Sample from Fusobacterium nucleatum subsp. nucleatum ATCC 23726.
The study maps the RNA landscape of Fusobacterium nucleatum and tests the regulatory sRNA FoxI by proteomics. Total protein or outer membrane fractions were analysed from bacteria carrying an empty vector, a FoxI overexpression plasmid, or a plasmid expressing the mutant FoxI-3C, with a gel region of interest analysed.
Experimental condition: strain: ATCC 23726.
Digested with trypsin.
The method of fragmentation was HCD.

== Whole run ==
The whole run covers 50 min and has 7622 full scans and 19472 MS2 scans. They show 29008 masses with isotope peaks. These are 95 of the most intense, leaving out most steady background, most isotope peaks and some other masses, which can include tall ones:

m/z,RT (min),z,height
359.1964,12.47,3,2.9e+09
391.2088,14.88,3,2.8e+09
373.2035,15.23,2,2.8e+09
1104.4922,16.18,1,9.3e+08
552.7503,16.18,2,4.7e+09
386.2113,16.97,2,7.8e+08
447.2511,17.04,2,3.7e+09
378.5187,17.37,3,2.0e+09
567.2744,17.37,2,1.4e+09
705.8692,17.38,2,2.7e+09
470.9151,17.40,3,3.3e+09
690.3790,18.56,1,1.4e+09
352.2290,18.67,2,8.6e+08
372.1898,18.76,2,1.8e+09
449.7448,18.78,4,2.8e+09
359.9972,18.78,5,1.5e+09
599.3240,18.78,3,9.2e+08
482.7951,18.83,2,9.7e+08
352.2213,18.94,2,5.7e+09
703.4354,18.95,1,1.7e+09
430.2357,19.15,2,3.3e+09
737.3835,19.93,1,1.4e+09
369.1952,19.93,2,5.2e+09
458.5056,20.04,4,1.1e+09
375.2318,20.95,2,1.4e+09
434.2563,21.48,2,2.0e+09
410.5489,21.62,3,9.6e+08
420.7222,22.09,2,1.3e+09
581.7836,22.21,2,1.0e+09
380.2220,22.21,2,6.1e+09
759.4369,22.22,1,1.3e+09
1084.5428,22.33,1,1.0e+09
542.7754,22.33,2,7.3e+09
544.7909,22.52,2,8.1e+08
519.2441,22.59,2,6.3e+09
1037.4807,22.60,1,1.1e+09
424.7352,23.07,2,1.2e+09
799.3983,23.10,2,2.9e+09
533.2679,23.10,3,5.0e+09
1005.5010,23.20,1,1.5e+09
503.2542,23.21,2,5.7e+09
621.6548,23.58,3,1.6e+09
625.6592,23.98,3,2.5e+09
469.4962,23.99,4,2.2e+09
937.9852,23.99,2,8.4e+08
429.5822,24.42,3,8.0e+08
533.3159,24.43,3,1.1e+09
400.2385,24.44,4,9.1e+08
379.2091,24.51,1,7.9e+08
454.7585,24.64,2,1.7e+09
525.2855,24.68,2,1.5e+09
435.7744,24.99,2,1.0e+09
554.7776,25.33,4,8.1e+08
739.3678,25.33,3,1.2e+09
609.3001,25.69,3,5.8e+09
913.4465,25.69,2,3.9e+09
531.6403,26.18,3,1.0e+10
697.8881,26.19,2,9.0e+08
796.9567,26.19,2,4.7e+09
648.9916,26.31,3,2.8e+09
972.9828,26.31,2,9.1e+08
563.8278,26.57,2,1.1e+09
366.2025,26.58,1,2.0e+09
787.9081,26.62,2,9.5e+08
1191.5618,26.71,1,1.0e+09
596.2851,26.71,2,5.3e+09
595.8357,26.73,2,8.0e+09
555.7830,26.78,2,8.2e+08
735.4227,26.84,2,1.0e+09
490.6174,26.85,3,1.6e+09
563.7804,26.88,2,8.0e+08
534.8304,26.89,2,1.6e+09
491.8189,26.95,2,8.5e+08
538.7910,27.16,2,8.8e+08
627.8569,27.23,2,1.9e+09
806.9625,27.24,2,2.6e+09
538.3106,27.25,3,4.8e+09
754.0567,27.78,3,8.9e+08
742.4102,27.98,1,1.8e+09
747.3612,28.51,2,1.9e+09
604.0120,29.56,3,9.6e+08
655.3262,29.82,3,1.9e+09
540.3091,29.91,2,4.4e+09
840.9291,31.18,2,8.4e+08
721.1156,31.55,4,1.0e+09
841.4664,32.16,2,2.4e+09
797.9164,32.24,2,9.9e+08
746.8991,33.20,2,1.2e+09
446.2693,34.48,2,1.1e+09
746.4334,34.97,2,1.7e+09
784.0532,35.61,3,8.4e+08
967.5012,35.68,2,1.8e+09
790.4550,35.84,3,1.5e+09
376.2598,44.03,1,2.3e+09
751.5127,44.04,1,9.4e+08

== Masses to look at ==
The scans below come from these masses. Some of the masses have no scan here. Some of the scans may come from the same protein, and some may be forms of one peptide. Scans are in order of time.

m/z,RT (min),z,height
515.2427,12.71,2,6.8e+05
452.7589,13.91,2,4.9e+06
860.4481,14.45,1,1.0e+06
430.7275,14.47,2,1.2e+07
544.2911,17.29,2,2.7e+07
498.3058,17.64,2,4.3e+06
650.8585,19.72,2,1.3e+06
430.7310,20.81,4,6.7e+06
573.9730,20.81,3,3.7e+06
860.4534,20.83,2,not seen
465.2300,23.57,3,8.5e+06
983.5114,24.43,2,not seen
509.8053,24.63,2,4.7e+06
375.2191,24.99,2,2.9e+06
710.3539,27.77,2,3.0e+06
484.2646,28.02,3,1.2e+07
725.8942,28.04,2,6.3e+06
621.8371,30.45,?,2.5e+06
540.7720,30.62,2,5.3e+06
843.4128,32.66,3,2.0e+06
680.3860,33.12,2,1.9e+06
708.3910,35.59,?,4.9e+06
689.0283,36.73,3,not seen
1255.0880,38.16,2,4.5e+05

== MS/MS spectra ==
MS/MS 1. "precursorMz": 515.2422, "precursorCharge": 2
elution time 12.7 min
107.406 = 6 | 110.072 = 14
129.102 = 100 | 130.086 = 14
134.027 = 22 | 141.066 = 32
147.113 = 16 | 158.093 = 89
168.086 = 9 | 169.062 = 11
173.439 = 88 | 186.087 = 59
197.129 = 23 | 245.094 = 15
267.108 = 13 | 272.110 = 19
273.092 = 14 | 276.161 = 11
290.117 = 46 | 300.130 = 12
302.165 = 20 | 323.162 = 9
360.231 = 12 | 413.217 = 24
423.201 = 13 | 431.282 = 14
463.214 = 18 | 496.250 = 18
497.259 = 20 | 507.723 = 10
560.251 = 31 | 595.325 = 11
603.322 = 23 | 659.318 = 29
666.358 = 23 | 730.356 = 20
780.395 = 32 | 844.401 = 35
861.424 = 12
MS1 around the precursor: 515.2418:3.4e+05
Matches:
#1 NANAVM(+15.99)HEK [almost certain, 99%]
From: Small ribosomal subunit protein uS8 (rpsH, Q8RIH0)
Fragment annotation:
y1	147.11
y3	413.22
y4	560.25
y5	659.32
y6	730.36
y7	844.40
b2	186.09
b3	300.13
y1-H2O	129.10
y1-NH3	130.09
y4-CH4SO	496.25
y5-CH4SO	595.33
y6-CH4SO	666.36
b2-NH3	169.06
a2	158.09
immonium H	110.07

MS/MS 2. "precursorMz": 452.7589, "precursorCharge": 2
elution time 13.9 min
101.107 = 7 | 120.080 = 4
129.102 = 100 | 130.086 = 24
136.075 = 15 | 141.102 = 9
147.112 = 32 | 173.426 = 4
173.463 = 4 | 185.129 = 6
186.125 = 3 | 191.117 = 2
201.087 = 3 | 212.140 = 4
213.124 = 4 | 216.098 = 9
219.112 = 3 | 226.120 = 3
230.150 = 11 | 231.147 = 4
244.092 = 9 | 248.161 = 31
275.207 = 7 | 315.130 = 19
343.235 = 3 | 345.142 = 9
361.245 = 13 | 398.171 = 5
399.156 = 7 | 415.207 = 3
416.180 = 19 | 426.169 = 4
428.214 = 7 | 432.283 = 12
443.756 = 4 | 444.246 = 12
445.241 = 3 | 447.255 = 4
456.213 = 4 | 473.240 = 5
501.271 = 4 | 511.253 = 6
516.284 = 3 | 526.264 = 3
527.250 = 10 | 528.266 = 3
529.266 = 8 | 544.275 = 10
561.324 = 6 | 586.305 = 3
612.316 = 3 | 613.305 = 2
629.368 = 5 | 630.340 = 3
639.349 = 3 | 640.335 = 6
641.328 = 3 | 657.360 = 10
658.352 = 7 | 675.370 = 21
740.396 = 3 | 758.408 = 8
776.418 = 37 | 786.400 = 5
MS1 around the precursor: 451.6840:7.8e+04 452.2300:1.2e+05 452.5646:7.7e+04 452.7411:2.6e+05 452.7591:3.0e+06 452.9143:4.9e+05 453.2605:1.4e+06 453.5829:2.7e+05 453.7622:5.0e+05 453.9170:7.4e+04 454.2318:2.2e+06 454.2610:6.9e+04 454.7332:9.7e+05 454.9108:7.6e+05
Matches:
#1 KTNEALTK [almost certain, 99%]
From: Outer membrane protein transport protein, Ompp1/FadL/TodX family (HMPREF0397_0080, D5RA45)
Fragment annotation:
y1	147.11
y2	248.16
y3	361.25
y4	432.28
y5	561.32
y6	675.37
y7	776.42
b2	230.15
b4	473.24
b5	544.28
b6	657.36
b7	758.41
y1-H2O	129.10
y1-NH3	130.09
y3-H2O	343.24
y6-NH3	658.35
b2-H2O	212.14
b2-NH3	213.12
b4-NH3	456.21
b5-H2O	526.26
b5-NH3	527.25
b6-H2O	639.35
b6-NH3	640.34
b7-H2O	740.40
a1	101.11
a4	445.24
a6	629.37
prec-H2O++	443.76
prec-NH3++	444.25
int. AL	185.13
int. EA	201.09
int. TN	216.10
int. NE	244.09
int. NEA	315.13
int. TNE	345.14
int. TNEA	416.18
int. NEAL	428.21

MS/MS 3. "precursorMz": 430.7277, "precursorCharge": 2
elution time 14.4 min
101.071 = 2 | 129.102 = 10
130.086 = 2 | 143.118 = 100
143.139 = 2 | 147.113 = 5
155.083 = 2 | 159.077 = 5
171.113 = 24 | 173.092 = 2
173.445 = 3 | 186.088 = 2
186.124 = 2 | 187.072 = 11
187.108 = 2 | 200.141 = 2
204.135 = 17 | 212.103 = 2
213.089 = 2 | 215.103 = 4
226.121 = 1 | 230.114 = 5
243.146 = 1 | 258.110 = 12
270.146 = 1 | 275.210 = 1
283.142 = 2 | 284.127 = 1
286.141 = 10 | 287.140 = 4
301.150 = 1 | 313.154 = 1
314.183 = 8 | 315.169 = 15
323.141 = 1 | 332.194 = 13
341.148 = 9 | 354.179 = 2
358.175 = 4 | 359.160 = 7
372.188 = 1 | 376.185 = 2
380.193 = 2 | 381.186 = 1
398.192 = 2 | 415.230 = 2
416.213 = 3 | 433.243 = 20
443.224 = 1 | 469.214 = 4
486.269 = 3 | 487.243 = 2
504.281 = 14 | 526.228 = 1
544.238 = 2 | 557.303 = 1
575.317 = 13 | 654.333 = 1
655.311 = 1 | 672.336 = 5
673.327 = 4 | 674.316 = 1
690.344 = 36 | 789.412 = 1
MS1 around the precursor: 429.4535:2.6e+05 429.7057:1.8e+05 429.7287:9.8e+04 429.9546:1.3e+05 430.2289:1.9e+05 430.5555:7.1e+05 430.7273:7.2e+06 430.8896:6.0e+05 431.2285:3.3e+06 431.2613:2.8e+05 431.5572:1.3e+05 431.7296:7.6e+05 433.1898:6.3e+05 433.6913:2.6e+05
Matches:
#1 AVDAATQGK [almost certain, 99%]
From: Outer membrane protein transport protein, Ompp1/FadL/TodX family (HMPREF0397_0080, D5RA45)
Fragment annotation:
y1	147.11
y2	204.14
y3	332.19
y4	433.24
y5	504.28
y6	575.32
y7	690.34
y8	789.41
b2	171.11
b3	286.14
y1-H2O	129.10
y1-NH3	130.09
y2-H2O	186.12
y2-NH3	187.11
y3-H2O	314.18
y3-NH3	315.17
y4-H2O	415.23
y4-NH3	416.21
y5-H2O	486.27
y6-H2O	557.30
y7-H2O	672.34
a2	143.12
int. AT-H2O	155.08
int. DA-CO	159.08
int. AT	173.09
int. QG	186.09
int. DA	187.07
int. TQ-H2O	212.10
int. VD	215.10
int. TQ	230.11
int. DAA	258.11
int. ATQ-H2O	283.14
int. ATQ	301.15
int. ATQG	358.18
int. DAAT	359.16
int. AATQ	372.19
immonium Q	101.07

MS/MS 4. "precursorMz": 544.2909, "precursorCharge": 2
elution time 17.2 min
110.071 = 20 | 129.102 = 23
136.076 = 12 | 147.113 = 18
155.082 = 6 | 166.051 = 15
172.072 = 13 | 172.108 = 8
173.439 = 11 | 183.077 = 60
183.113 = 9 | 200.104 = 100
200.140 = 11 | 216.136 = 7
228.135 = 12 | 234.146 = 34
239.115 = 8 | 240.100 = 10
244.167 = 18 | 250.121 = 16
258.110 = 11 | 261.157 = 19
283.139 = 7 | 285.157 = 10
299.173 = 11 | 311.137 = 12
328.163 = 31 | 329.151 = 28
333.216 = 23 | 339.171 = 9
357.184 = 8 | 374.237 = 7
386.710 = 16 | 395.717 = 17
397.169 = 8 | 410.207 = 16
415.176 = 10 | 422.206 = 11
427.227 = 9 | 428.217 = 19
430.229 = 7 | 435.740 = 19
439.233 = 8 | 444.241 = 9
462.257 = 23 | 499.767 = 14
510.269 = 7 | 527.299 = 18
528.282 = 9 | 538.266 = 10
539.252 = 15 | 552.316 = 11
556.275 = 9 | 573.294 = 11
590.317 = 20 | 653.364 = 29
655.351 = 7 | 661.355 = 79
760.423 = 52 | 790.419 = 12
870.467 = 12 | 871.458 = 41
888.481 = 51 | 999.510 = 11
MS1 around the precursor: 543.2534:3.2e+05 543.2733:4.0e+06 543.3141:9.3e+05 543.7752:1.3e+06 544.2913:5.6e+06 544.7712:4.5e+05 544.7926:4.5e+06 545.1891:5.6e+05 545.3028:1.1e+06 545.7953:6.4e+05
Matches:
#1 AQQVAQEVSK [almost certain, 99%]
From: Outer membrane protein transport protein, Ompp1/FadL/TodX family (HMPREF0397_0080, D5RA45)
Fragment annotation:
y1	147.11
y2	234.15
y3	333.22
y4	462.26
y5	590.32
y6	661.36
y7	760.42
y8	888.48
b2	200.10
b3	328.16
b4	427.23
y1-H2O	129.10
y2-H2O	216.14
y5-NH3	573.29
y8-H2O	870.47
y8-NH3	871.46
y8-H2O++	435.74
y9-NH3	999.51
y9-H2O++	499.77
b2-NH3	183.08
b3-NH3	311.14
b4-NH3	410.21
a2	172.11
int. QV-CO	200.14
int. QV	228.14
int. QE-H2O	240.10
int. QE	258.11
int. QVA	299.17
int. VAQE	428.22

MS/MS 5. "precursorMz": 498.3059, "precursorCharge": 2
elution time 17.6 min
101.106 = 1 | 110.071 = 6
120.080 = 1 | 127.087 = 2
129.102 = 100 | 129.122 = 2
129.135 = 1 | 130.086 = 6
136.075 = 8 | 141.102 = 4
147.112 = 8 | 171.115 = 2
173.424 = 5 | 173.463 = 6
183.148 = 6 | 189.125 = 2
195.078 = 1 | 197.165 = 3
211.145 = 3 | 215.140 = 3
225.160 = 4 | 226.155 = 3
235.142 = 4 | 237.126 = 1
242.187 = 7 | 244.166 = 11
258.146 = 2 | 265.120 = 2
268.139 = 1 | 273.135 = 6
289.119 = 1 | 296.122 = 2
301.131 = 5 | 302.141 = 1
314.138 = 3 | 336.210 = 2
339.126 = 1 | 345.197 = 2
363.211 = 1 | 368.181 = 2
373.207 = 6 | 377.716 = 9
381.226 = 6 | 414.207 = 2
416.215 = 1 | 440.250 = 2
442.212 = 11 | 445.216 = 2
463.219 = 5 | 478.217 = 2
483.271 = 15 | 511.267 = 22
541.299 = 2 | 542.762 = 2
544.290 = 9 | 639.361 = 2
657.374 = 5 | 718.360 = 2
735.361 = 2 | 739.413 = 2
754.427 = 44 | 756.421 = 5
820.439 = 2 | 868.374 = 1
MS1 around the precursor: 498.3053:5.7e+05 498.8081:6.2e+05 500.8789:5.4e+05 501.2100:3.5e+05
Matches:
#1 LKPIYHPK [highly likely, 95%]
From: Diguanylate phosphodiesterase (HMPREF0397_1836, D5RF50)
Fragment annotation:
y1	147.11
y2	244.17
y3	381.23
y4	544.29
y5	657.37
y6	754.43
y6++	377.72
b2	242.19
y1-H2O	129.10
y1-NH3	130.09
y2-H2O	226.16
b2-NH3	225.16
int. PIYH	511.27
immonium K	101.11
immonium H	110.07
immonium Y	136.08

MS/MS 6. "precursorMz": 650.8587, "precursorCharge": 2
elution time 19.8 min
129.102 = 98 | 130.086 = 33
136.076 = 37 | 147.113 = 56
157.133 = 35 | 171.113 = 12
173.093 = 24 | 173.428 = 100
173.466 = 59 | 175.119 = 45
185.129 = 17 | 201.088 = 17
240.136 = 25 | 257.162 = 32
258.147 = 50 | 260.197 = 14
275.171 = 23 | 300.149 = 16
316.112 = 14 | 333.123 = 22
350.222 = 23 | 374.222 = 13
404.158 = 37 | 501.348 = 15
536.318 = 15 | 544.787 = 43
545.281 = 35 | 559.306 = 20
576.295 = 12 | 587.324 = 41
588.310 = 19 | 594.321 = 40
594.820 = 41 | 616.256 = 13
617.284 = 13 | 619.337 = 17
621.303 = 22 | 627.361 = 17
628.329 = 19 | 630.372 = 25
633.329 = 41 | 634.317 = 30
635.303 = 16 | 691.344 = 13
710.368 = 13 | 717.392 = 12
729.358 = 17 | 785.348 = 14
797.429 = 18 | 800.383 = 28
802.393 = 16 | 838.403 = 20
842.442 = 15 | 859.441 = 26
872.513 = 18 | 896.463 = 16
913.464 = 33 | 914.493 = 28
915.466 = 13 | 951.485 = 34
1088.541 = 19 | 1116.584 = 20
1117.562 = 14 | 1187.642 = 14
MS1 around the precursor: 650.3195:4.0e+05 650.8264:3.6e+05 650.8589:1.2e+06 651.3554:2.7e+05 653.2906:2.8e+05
Matches:
#1 IADENKELIQK [almost certain, 99%]
From: a variant or close relative of Chaperone protein HtpG (htpG, Q8RGH4)
Fragment annotation:
y1	147.11
y2	275.17
y4	501.35
y5	630.37
y7	872.51
y9	1116.58
y10	1187.64
y10++	594.32
b2	185.13
b7	800.38
b8	913.46
y1-H2O	129.10
y1-NH3	130.09
y2-H2O	257.16
y2-NH3	258.15
a2	157.13
int. ADE	316.11
y10++ isotope	594.82

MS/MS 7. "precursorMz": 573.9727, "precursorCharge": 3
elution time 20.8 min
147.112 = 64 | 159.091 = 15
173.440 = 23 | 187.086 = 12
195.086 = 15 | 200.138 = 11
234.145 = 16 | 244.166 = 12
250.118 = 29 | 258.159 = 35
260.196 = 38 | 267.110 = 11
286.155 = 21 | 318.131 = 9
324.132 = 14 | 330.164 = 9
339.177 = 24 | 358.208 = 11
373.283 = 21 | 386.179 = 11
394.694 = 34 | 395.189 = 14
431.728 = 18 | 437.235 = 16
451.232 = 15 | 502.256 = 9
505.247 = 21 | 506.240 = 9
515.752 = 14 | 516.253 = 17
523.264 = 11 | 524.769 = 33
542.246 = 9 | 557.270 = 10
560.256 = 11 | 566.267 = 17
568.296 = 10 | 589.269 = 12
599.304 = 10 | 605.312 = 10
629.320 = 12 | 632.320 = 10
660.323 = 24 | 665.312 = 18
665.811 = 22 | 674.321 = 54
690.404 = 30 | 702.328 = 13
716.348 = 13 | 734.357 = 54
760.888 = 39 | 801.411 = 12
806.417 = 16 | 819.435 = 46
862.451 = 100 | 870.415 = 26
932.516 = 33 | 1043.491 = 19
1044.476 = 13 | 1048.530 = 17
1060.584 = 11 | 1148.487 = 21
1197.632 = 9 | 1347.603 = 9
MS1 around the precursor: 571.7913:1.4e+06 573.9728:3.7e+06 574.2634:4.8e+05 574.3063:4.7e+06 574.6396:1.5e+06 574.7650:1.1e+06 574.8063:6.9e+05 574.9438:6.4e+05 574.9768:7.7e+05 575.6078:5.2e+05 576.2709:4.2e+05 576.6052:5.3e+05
Matches:
#1 AKGHEHQLETTDILK [almost certain, 99%]
From: Outer membrane protein transport protein, Ompp1/FadL/TodX family (HMPREF0397_0080, D5RA45)
Fragment annotation:
y1	147.11
y2	260.20
y3	373.28
y6	690.40
y7	819.44
y8	932.52
y9	1060.58
y10	1197.63
y13++	760.89
b2	200.14
b5	523.26
b6	660.32
b7++	394.69
b8++	451.23
b9++	515.75
b12	1347.60
b12++	674.32
b5-H2O	505.25
b5-NH3	506.24
b7-NH3++	386.18
b10-H2O++	557.27
b12-H2O++	665.31
b12-NH3++	665.81
a6	632.32
prec-NH3+++	568.30
int. GH	195.09
int. HE	267.11
int. TTD	318.13
int. GHE	324.13
int. TDI	330.16
b9++ isotope	516.25
Further peaks fit a co-eluting peptide: VWKEEELSK [z=2] - y2 234.15, b2 286.16, y5 605.31, y6 734.36, y7 862.45, y8 1048.53

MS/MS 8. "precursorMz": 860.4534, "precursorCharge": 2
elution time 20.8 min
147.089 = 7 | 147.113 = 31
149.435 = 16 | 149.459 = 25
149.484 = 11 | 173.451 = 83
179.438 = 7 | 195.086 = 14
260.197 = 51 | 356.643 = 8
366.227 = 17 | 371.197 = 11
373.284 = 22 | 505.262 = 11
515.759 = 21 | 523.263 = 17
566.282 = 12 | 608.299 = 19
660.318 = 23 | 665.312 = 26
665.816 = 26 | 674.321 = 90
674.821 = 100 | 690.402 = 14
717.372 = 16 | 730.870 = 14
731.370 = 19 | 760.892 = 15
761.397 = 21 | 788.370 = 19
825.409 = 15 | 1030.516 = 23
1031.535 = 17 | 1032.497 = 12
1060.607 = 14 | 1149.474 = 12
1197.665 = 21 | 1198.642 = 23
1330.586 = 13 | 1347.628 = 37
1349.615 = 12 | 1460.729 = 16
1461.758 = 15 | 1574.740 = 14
Same neutral mass as scan 7, in a different charge state and at about the same time. Recurring here: that scan's b12, b12++, y1, y2, y3, y6, y9 and y13++.
Matches:
#1 AKGHEHQLETTDILK [almost certain, 99%]
From: Outer membrane protein transport protein, Ompp1/FadL/TodX family (HMPREF0397_0080, D5RA45)
Fragment annotation:
y1	147.11
y2	260.20
y3	373.28
y6	690.40
y9	1060.61
y10	1197.67
y13++	760.89
b5	523.26
b6	660.32
b7	788.37
b9	1030.52
b9++	515.76
b10++	566.28
b12	1347.63
b12++	674.32
b13	1460.73
b13++	730.87
b11-NH3++	608.30
b12-NH3	1330.59
b12-H2O++	665.31
b12-NH3++	665.82
int. QLE	371.20
b12++ isotope	674.82
b13++ isotope	731.37
y13++ isotope	761.40

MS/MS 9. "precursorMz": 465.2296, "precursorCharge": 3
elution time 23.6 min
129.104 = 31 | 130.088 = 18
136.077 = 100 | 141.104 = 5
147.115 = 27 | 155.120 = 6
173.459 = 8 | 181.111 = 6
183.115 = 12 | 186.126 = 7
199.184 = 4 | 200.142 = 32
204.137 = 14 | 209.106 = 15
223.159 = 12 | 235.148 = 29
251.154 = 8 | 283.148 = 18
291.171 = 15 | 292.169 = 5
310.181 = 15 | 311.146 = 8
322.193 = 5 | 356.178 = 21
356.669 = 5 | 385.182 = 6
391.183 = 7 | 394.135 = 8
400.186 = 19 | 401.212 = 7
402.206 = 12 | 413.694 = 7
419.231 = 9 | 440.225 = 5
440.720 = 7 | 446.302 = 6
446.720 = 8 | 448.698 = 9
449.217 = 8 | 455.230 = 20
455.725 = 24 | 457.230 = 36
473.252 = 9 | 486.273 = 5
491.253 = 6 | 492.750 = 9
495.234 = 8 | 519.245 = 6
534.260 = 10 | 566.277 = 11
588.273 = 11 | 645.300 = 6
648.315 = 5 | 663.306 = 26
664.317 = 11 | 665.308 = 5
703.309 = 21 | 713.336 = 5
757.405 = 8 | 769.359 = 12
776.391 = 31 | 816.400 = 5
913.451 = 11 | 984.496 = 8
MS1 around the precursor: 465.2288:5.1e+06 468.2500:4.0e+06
Matches:
#1 VYFAHIEDQSGK [almost certain, 99%]
From: Lysine--tRNA ligase (lysS, Q8RG52)
Fragment annotation:
y1	147.12
y2	204.14
y3	291.17
y4	419.23
y5	534.26
y6	663.31
y7	776.39
y8	913.45
y8++	457.23
y9	984.50
y9++	492.75
y1-H2O	129.10
y1-NH3	130.09
y2-H2O	186.13
y4-NH3	402.21
y6-H2O	645.30
a2	235.15
int. AH-CO	181.11
int. AH	209.11
int. HI-CO	223.16
int. HI	251.15
int. YF-CO	283.15
int. YF	311.15
int. AHI	322.19
int. FAH	356.18
int. YFAH	519.25
immonium Y	136.08

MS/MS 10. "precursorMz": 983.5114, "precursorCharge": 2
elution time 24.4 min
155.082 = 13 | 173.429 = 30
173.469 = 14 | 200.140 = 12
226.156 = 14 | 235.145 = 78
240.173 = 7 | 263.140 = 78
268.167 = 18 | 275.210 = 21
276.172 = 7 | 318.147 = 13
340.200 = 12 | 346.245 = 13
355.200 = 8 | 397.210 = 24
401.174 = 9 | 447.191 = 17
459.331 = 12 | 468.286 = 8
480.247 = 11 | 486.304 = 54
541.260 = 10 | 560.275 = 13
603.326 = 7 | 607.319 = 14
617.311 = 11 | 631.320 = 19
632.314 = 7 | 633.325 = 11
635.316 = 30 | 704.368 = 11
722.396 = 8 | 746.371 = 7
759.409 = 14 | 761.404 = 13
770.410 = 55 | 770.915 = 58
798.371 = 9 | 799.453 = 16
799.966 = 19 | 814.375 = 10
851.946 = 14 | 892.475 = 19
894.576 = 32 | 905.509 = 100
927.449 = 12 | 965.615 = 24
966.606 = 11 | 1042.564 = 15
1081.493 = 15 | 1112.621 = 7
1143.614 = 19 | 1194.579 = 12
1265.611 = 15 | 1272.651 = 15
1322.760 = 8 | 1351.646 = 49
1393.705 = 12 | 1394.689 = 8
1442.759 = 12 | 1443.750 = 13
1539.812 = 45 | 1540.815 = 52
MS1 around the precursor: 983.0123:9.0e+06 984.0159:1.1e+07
Matches: unidentified
Several fragments fit a peptide of similar m/z: VYYPGLETHPGYEIAKK [z=2] - b2 263.14, y2 275.21, y3 346.25, y4 459.33, y8 905.51, y9 1042.56, y10 1143.61, y11 1272.65, y13 1442.76, y14 1539.81

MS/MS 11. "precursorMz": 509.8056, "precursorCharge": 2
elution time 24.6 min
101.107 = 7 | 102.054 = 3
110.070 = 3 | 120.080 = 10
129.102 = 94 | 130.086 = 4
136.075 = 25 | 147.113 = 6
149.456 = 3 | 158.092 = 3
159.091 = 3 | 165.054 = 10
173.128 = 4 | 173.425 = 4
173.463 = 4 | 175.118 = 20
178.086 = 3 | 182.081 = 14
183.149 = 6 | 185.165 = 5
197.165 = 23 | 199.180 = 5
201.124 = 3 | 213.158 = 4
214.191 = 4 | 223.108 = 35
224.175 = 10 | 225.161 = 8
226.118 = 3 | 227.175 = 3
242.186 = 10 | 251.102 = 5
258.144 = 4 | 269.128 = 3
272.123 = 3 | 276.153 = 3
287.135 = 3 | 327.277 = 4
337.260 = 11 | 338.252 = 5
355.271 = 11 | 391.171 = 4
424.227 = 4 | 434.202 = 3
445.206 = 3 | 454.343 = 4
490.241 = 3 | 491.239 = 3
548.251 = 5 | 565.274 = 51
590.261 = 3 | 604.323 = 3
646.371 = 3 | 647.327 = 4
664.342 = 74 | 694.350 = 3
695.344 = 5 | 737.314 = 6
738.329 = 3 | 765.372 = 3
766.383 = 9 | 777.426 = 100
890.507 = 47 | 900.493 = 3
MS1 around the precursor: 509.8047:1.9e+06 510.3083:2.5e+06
Matches:
#1 KLIVGGFER [almost certain, 99%]
From: Lysine--tRNA ligase (lysS, Q8RG52)
Fragment annotation:
y1	175.12
y5	565.27
y6	664.34
y7	777.43
y8	890.51
b2	242.19
b3	355.27
b4	454.34
y1-NH3	158.09
y2-NH3	287.14
y3-NH3	434.20
y4-H2O	490.24
y5-NH3	548.25
b2-H2O	224.18
b2-NH3	225.16
b3-H2O	337.26
a1	101.11
a2	214.19
a3	327.28
int. IV-CO	185.17
int. LI-CO	199.18
int. IV	213.16
int. LI	227.18
immonium E	102.05
immonium F	120.08

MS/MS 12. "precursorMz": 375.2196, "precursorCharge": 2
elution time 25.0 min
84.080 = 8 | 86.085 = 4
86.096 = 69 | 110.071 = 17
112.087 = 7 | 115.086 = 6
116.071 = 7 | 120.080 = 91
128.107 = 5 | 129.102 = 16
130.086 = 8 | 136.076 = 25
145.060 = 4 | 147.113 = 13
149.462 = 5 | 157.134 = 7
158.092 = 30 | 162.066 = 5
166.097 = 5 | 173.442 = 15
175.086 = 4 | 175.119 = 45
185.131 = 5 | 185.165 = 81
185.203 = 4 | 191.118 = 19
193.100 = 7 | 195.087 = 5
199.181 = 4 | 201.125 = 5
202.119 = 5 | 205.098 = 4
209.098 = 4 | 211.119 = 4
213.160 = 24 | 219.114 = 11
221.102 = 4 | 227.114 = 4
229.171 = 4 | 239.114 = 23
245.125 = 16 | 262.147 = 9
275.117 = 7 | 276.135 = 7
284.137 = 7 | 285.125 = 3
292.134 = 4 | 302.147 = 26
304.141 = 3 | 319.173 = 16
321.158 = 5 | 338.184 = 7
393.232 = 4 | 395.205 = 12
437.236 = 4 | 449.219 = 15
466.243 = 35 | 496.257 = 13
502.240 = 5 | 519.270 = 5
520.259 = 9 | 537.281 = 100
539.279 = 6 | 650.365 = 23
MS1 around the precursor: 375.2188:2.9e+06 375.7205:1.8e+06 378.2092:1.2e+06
Matches:
#1 VLAFGSR [almost certain, 99%]
From: Nicotinate phosphoribosyltransferase (pncB, D5RBZ8)
Fragment annotation:
y1	175.12
y3	319.17
y4	466.24
y5	537.28
y6	650.37
b2	213.16
y1-NH3	158.09
y2-NH3	245.13
y3-NH3	302.15
y4-NH3	449.22
y5-H2O	519.27
y5-NH3	520.26
a2	185.17
int. GS	145.06
int. AF-CO	191.12
int. FG	205.10
int. AF	219.11
int. AFG	276.14
immonium L/I	86.10
immonium R-NH3	112.09
immonium F	120.08

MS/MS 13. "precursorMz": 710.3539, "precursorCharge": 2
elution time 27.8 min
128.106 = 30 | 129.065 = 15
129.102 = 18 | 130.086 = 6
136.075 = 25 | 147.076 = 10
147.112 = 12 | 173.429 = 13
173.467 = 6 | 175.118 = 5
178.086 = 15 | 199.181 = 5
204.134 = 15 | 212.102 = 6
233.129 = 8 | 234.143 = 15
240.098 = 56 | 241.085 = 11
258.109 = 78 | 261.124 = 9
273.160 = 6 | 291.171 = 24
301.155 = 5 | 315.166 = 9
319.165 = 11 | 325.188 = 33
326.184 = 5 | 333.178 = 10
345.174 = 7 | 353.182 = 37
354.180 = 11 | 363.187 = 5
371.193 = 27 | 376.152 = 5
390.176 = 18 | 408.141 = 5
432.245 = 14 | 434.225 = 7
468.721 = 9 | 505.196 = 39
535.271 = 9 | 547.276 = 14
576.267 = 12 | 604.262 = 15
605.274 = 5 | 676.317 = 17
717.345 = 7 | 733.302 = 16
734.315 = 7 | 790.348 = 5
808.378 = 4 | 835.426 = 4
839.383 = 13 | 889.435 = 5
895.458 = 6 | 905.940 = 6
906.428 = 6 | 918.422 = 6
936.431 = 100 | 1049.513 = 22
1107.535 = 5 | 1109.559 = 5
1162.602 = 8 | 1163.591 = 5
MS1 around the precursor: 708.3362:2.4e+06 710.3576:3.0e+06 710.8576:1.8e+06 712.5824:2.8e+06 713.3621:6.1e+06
Matches:
#1 EQILPYEDVEGK [almost certain, 99%]
From: Diguanylate phosphodiesterase (HMPREF0397_1836, D5RF50)
Fragment annotation:
y1	147.11
y2	204.13
y3	333.18
y4	432.25
y5	547.28
y6	676.32
y7	839.38
y8	936.43
y8++	468.72
y9	1049.51
y10	1162.60
b2	258.11
b3	371.19
y1-H2O	129.10
y1-NH3	130.09
y3-H2O	315.17
y8-H2O	918.42
b2-H2O	240.10
b2-NH3	241.09
b3-H2O	353.18
int. PY-CO	233.13
int. PY	261.12
int. YED	408.14
int. PYED	505.20
int. PYEDV	604.26
int. PYEDVE	733.30
immonium Y	136.08

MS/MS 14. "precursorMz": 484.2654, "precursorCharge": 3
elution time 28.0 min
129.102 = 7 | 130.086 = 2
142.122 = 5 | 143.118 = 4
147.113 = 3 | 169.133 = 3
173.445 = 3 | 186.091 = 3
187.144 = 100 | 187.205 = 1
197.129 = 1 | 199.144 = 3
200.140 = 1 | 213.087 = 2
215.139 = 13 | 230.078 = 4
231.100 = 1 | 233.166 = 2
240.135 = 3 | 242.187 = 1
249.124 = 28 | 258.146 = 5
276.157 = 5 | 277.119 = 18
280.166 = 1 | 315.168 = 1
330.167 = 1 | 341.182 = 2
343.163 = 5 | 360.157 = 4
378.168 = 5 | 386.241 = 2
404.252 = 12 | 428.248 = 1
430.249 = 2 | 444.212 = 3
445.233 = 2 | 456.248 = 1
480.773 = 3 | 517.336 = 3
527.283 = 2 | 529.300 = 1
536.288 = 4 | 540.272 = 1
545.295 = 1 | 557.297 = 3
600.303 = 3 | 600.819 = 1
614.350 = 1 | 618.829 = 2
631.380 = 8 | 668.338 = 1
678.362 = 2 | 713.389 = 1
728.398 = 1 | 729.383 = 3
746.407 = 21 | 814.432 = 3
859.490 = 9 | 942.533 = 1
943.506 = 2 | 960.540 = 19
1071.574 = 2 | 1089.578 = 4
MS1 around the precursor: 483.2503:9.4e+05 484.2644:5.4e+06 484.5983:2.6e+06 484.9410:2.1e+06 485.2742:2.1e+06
Matches:
#1 TIFETIDNIKEK [almost certain, 99%]
From: Diguanylate phosphodiesterase (HMPREF0397_1836, D5RF50)
Fragment annotation:
y1	147.11
y2	276.16
y3	404.25
y4	517.34
y5	631.38
y6	746.41
y7	859.49
y7++	430.25
y8	960.54
y8++	480.77
y9	1089.58
y9++	545.30
y10++	618.83
b2	215.14
y1-H2O	129.10
y1-NH3	130.09
y2-H2O	258.15
y3-H2O	386.24
y5-NH3	614.35
y6-H2O	728.40
y6-NH3	729.38
y8-H2O	942.53
y8-NH3	943.51
y9-H2O	1071.57
y9-H2O++	536.29
b2-H2O	197.13
a2	187.14
int. ET-H2O	213.09
int. DN	230.08
int. ET	231.10
int. IK	242.19
int. FE-CO	249.12
int. FE	277.12
int. TID	330.17
int. IDN	343.16
int. FET-H2O	360.16
int. FET	378.17
int. TIDN	444.21
int. IDNI	456.25

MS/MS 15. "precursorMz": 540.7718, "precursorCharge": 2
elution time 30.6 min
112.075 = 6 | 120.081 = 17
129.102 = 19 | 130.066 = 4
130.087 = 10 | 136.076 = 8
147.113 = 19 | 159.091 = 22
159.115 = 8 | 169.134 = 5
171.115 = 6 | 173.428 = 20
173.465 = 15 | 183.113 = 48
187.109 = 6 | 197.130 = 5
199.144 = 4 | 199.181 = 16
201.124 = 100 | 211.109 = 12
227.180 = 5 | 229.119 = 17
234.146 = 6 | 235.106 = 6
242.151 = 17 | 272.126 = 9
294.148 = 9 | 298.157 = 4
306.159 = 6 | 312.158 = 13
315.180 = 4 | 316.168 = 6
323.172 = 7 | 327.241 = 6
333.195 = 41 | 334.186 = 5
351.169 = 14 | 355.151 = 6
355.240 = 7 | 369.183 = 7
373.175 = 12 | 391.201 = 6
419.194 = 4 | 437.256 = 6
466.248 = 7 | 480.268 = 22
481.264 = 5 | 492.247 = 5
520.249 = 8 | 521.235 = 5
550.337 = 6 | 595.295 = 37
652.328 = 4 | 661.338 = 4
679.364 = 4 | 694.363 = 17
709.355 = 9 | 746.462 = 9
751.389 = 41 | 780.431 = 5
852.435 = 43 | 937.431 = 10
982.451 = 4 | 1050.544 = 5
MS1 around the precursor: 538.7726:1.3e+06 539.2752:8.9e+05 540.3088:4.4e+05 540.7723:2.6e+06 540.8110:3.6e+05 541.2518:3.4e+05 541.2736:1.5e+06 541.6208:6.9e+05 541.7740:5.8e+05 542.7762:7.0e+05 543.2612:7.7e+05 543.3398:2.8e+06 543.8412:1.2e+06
Matches:
#1 EVTGVDFWK [almost certain, 99%]
From: Lysine--tRNA ligase (lysS, Q8RG52)
Fragment annotation:
y1	147.11
y2	333.20
y3	480.27
y4	595.30
y5	694.36
y6	751.39
y7	852.44
b2	229.12
y1-H2O	129.10
y1-NH3	130.09
y2-NH3	316.17
b2-H2O	211.11
b3-H2O	312.16
b4-H2O	369.18
a2	201.12
int. GVD	272.13
int. TGVD	373.18
int. GVDF	419.19
immonium F	120.08
immonium W	159.09

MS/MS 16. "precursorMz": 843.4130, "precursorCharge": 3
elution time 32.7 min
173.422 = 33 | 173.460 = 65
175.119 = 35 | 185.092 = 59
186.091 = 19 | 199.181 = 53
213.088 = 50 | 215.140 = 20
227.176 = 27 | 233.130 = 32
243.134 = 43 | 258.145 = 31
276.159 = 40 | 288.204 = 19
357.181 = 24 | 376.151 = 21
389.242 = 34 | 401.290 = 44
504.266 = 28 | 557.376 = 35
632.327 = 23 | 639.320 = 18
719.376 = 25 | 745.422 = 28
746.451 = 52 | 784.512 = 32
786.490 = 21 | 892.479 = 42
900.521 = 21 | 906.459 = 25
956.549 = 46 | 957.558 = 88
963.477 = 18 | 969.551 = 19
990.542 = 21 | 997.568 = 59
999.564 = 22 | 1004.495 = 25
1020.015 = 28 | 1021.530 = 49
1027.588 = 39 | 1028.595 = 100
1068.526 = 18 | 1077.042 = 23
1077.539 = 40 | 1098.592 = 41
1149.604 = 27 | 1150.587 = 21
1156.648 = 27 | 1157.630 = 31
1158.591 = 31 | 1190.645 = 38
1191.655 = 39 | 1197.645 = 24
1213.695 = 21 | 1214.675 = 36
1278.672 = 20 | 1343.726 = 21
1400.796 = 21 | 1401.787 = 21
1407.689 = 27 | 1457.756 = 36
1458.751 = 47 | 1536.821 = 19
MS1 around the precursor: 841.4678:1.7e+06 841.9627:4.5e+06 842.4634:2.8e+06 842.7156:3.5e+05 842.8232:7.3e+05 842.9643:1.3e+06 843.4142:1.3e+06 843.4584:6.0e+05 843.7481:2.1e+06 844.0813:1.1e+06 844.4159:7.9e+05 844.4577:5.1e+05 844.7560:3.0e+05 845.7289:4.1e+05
Matches:
#1 DPYNNIEFKEEKEFLQDLEK [almost certain, 99%]
From: Diguanylate phosphodiesterase (HMPREF0397_1836, D5RF50)
Fragment annotation:
y2	276.16
y3	389.24
y4	504.27
y5	632.33
y6	745.42
y7	892.48
y8	1021.53
y9	1149.60
y10	1278.67
y11	1407.69
y14++	906.46
y16++	1020.02
y17++	1077.04
y18++	1158.59
b2	213.09
b3	376.15
y2-H2O	258.15
y8-NH3	1004.50
y17-NH3++	1068.53
a2	185.09
y17++ isotope	1077.54
Further peaks fit a co-eluting peptide: RSAIGSFLGTLSPLKPGDLGAQIVK [z=3] - y9 900.52, b10 990.54, y10 997.57, b14 1400.80

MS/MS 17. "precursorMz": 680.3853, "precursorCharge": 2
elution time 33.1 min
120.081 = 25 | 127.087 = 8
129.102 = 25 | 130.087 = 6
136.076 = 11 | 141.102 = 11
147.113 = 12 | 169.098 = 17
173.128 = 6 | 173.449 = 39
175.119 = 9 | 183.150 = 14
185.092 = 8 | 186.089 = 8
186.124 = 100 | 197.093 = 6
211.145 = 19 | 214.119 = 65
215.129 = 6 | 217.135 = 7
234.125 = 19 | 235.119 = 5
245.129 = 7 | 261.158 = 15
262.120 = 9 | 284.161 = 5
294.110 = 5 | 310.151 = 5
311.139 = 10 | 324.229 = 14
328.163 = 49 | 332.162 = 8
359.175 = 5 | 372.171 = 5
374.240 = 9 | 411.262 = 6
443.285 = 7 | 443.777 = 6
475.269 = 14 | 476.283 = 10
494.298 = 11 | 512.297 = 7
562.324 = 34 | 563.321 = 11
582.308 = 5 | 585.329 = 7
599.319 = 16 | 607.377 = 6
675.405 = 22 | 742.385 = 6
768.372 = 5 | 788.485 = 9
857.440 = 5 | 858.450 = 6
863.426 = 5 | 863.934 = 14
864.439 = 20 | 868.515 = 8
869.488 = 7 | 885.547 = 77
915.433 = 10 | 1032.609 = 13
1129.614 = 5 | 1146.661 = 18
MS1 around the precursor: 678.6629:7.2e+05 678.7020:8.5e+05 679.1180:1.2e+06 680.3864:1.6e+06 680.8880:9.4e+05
Matches:
#1 NVNFPIISTLNK [almost certain, 99%]
From: Diguanylate phosphodiesterase (HMPREF0397_1836, D5RF50)
Fragment annotation:
y1	147.11
y2	261.16
y3	374.24
y5	562.32
y6	675.41
y7	788.49
y8	885.55
y9	1032.61
y10	1146.66
b2	214.12
b3	328.16
y1-H2O	129.10
y1-NH3	130.09
y8-NH3	868.52
y10-NH3	1129.61
b2-NH3	197.09
b3-H2O	310.15
b3-NH3	311.14
a2	186.12
int. PI-CO	183.15
int. PI	211.15
int. FP-CO	217.14
int. NF-CO	234.13
int. FP	245.13
int. NF	262.12
int. PII	324.23
int. NFP	359.18
int. PIIS	411.26
immonium F	120.08

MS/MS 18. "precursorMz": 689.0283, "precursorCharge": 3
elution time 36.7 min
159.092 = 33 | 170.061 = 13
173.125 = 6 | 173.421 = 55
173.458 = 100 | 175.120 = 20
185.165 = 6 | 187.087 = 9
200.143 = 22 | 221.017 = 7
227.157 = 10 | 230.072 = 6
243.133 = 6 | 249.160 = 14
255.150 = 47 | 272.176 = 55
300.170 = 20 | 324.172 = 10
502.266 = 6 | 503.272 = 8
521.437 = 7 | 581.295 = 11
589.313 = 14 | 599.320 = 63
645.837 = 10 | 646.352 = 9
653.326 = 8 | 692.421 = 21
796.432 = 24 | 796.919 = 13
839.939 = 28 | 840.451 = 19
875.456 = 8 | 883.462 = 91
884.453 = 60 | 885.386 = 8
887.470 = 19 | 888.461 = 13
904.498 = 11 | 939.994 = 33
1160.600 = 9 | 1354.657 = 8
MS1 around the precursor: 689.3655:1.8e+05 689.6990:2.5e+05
Matches:
#1 WLSSGPFLC(+57.02)IPDTIFRR [almost certain, 99%]
From: Diguanylate phosphodiesterase (HMPREF0397_1836, D5RF50)
Fragment annotation:
y1	175.12
y5	692.42
y7	904.50
y9++	589.31
y13++	796.43
y14++	839.94
y15++	883.46
y16++	939.99
b2	300.17
b8	888.46
y7-NH3	887.47
y9-NH3	1160.60
a2	272.18
immonium W	159.09

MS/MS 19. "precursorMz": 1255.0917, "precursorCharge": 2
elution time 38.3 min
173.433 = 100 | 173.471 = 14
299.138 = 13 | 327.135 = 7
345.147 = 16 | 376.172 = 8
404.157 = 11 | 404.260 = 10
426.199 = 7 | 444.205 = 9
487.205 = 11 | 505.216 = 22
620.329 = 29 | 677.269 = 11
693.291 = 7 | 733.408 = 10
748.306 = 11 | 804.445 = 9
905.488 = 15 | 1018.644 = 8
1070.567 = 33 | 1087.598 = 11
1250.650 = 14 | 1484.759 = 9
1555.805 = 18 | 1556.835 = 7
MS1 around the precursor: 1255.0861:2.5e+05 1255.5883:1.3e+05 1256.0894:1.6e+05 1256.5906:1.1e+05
Matches: none found

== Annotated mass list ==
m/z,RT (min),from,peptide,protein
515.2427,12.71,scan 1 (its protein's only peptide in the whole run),NANAVM(+15.99)HEK,rpsH (rests on one peptide)
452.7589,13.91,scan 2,KTNEALTK,"Outer membrane protein transport protein, Ompp1/FadL/TodX family (D5RA45)"
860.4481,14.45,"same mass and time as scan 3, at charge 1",AVDAATQGK,"Outer membrane protein transport protein, Ompp1/FadL/TodX family (D5RA45)"
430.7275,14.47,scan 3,AVDAATQGK,"Outer membrane protein transport protein, Ompp1/FadL/TodX family (D5RA45)"
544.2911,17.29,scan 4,AQQVAQEVSK,"Outer membrane protein transport protein, Ompp1/FadL/TodX family (D5RA45)"
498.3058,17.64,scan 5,LKPIYHPK,Diguanylate phosphodiesterase (D5RF50)
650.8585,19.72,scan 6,IADENKELIQK,a variant or close relative of htpG
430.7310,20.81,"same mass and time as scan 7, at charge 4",AKGHEHQLETTDILK,"Outer membrane protein transport protein, Ompp1/FadL/TodX family (D5RA45)"
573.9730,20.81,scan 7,AKGHEHQLETTDILK,"Outer membrane protein transport protein, Ompp1/FadL/TodX family (D5RA45)"
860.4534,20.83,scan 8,AKGHEHQLETTDILK,"Outer membrane protein transport protein, Ompp1/FadL/TodX family (D5RA45)"
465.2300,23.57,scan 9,VYFAHIEDQSGK,lysS
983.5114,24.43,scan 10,unassigned,-
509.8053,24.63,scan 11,KLIVGGFER,lysS
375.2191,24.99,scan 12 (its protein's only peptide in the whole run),VLAFGSR,pncB (rests on one peptide)
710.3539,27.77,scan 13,EQILPYEDVEGK,Diguanylate phosphodiesterase (D5RF50)
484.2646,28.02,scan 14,TIFETIDNIKEK,Diguanylate phosphodiesterase (D5RF50)
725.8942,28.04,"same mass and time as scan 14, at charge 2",TIFETIDNIKEK,Diguanylate phosphodiesterase (D5RF50)
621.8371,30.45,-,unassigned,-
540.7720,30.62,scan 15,EVTGVDFWK,lysS
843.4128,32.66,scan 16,DPYNNIEFKEEKEFLQDLEK,Diguanylate phosphodiesterase (D5RF50)
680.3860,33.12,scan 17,NVNFPIISTLNK,Diguanylate phosphodiesterase (D5RF50)
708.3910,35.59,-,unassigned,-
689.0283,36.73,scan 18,WLSSGPFLC(+57.02)IPDTIFRR,Diguanylate phosphodiesterase (D5RF50)
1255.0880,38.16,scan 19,unassigned,-

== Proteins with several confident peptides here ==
- Scans 2, 3, 4, 7 and 8: 4 peptides of Outer membrane protein transport protein, Ompp1/FadL/TodX family (HMPREF0397_0080, D5RA45). These scans cover residues 200-218, 232-239 and 295-309 of its 483 residues.
- Scans 5, 13, 14, 16, 17 and 18: 6 peptides of Diguanylate phosphodiesterase (HMPREF0397_1836, D5RF50). These scans cover residues 6-13, 63-86, 123-139, 218-237 and 337-348 of its 360 residues.
- Scans 9, 11 and 15: 3 peptides of Lysine--tRNA ligase (lysS, Q8RG52). These scans cover residues 71-82, 234-242 and 322-330 of its 493 residues.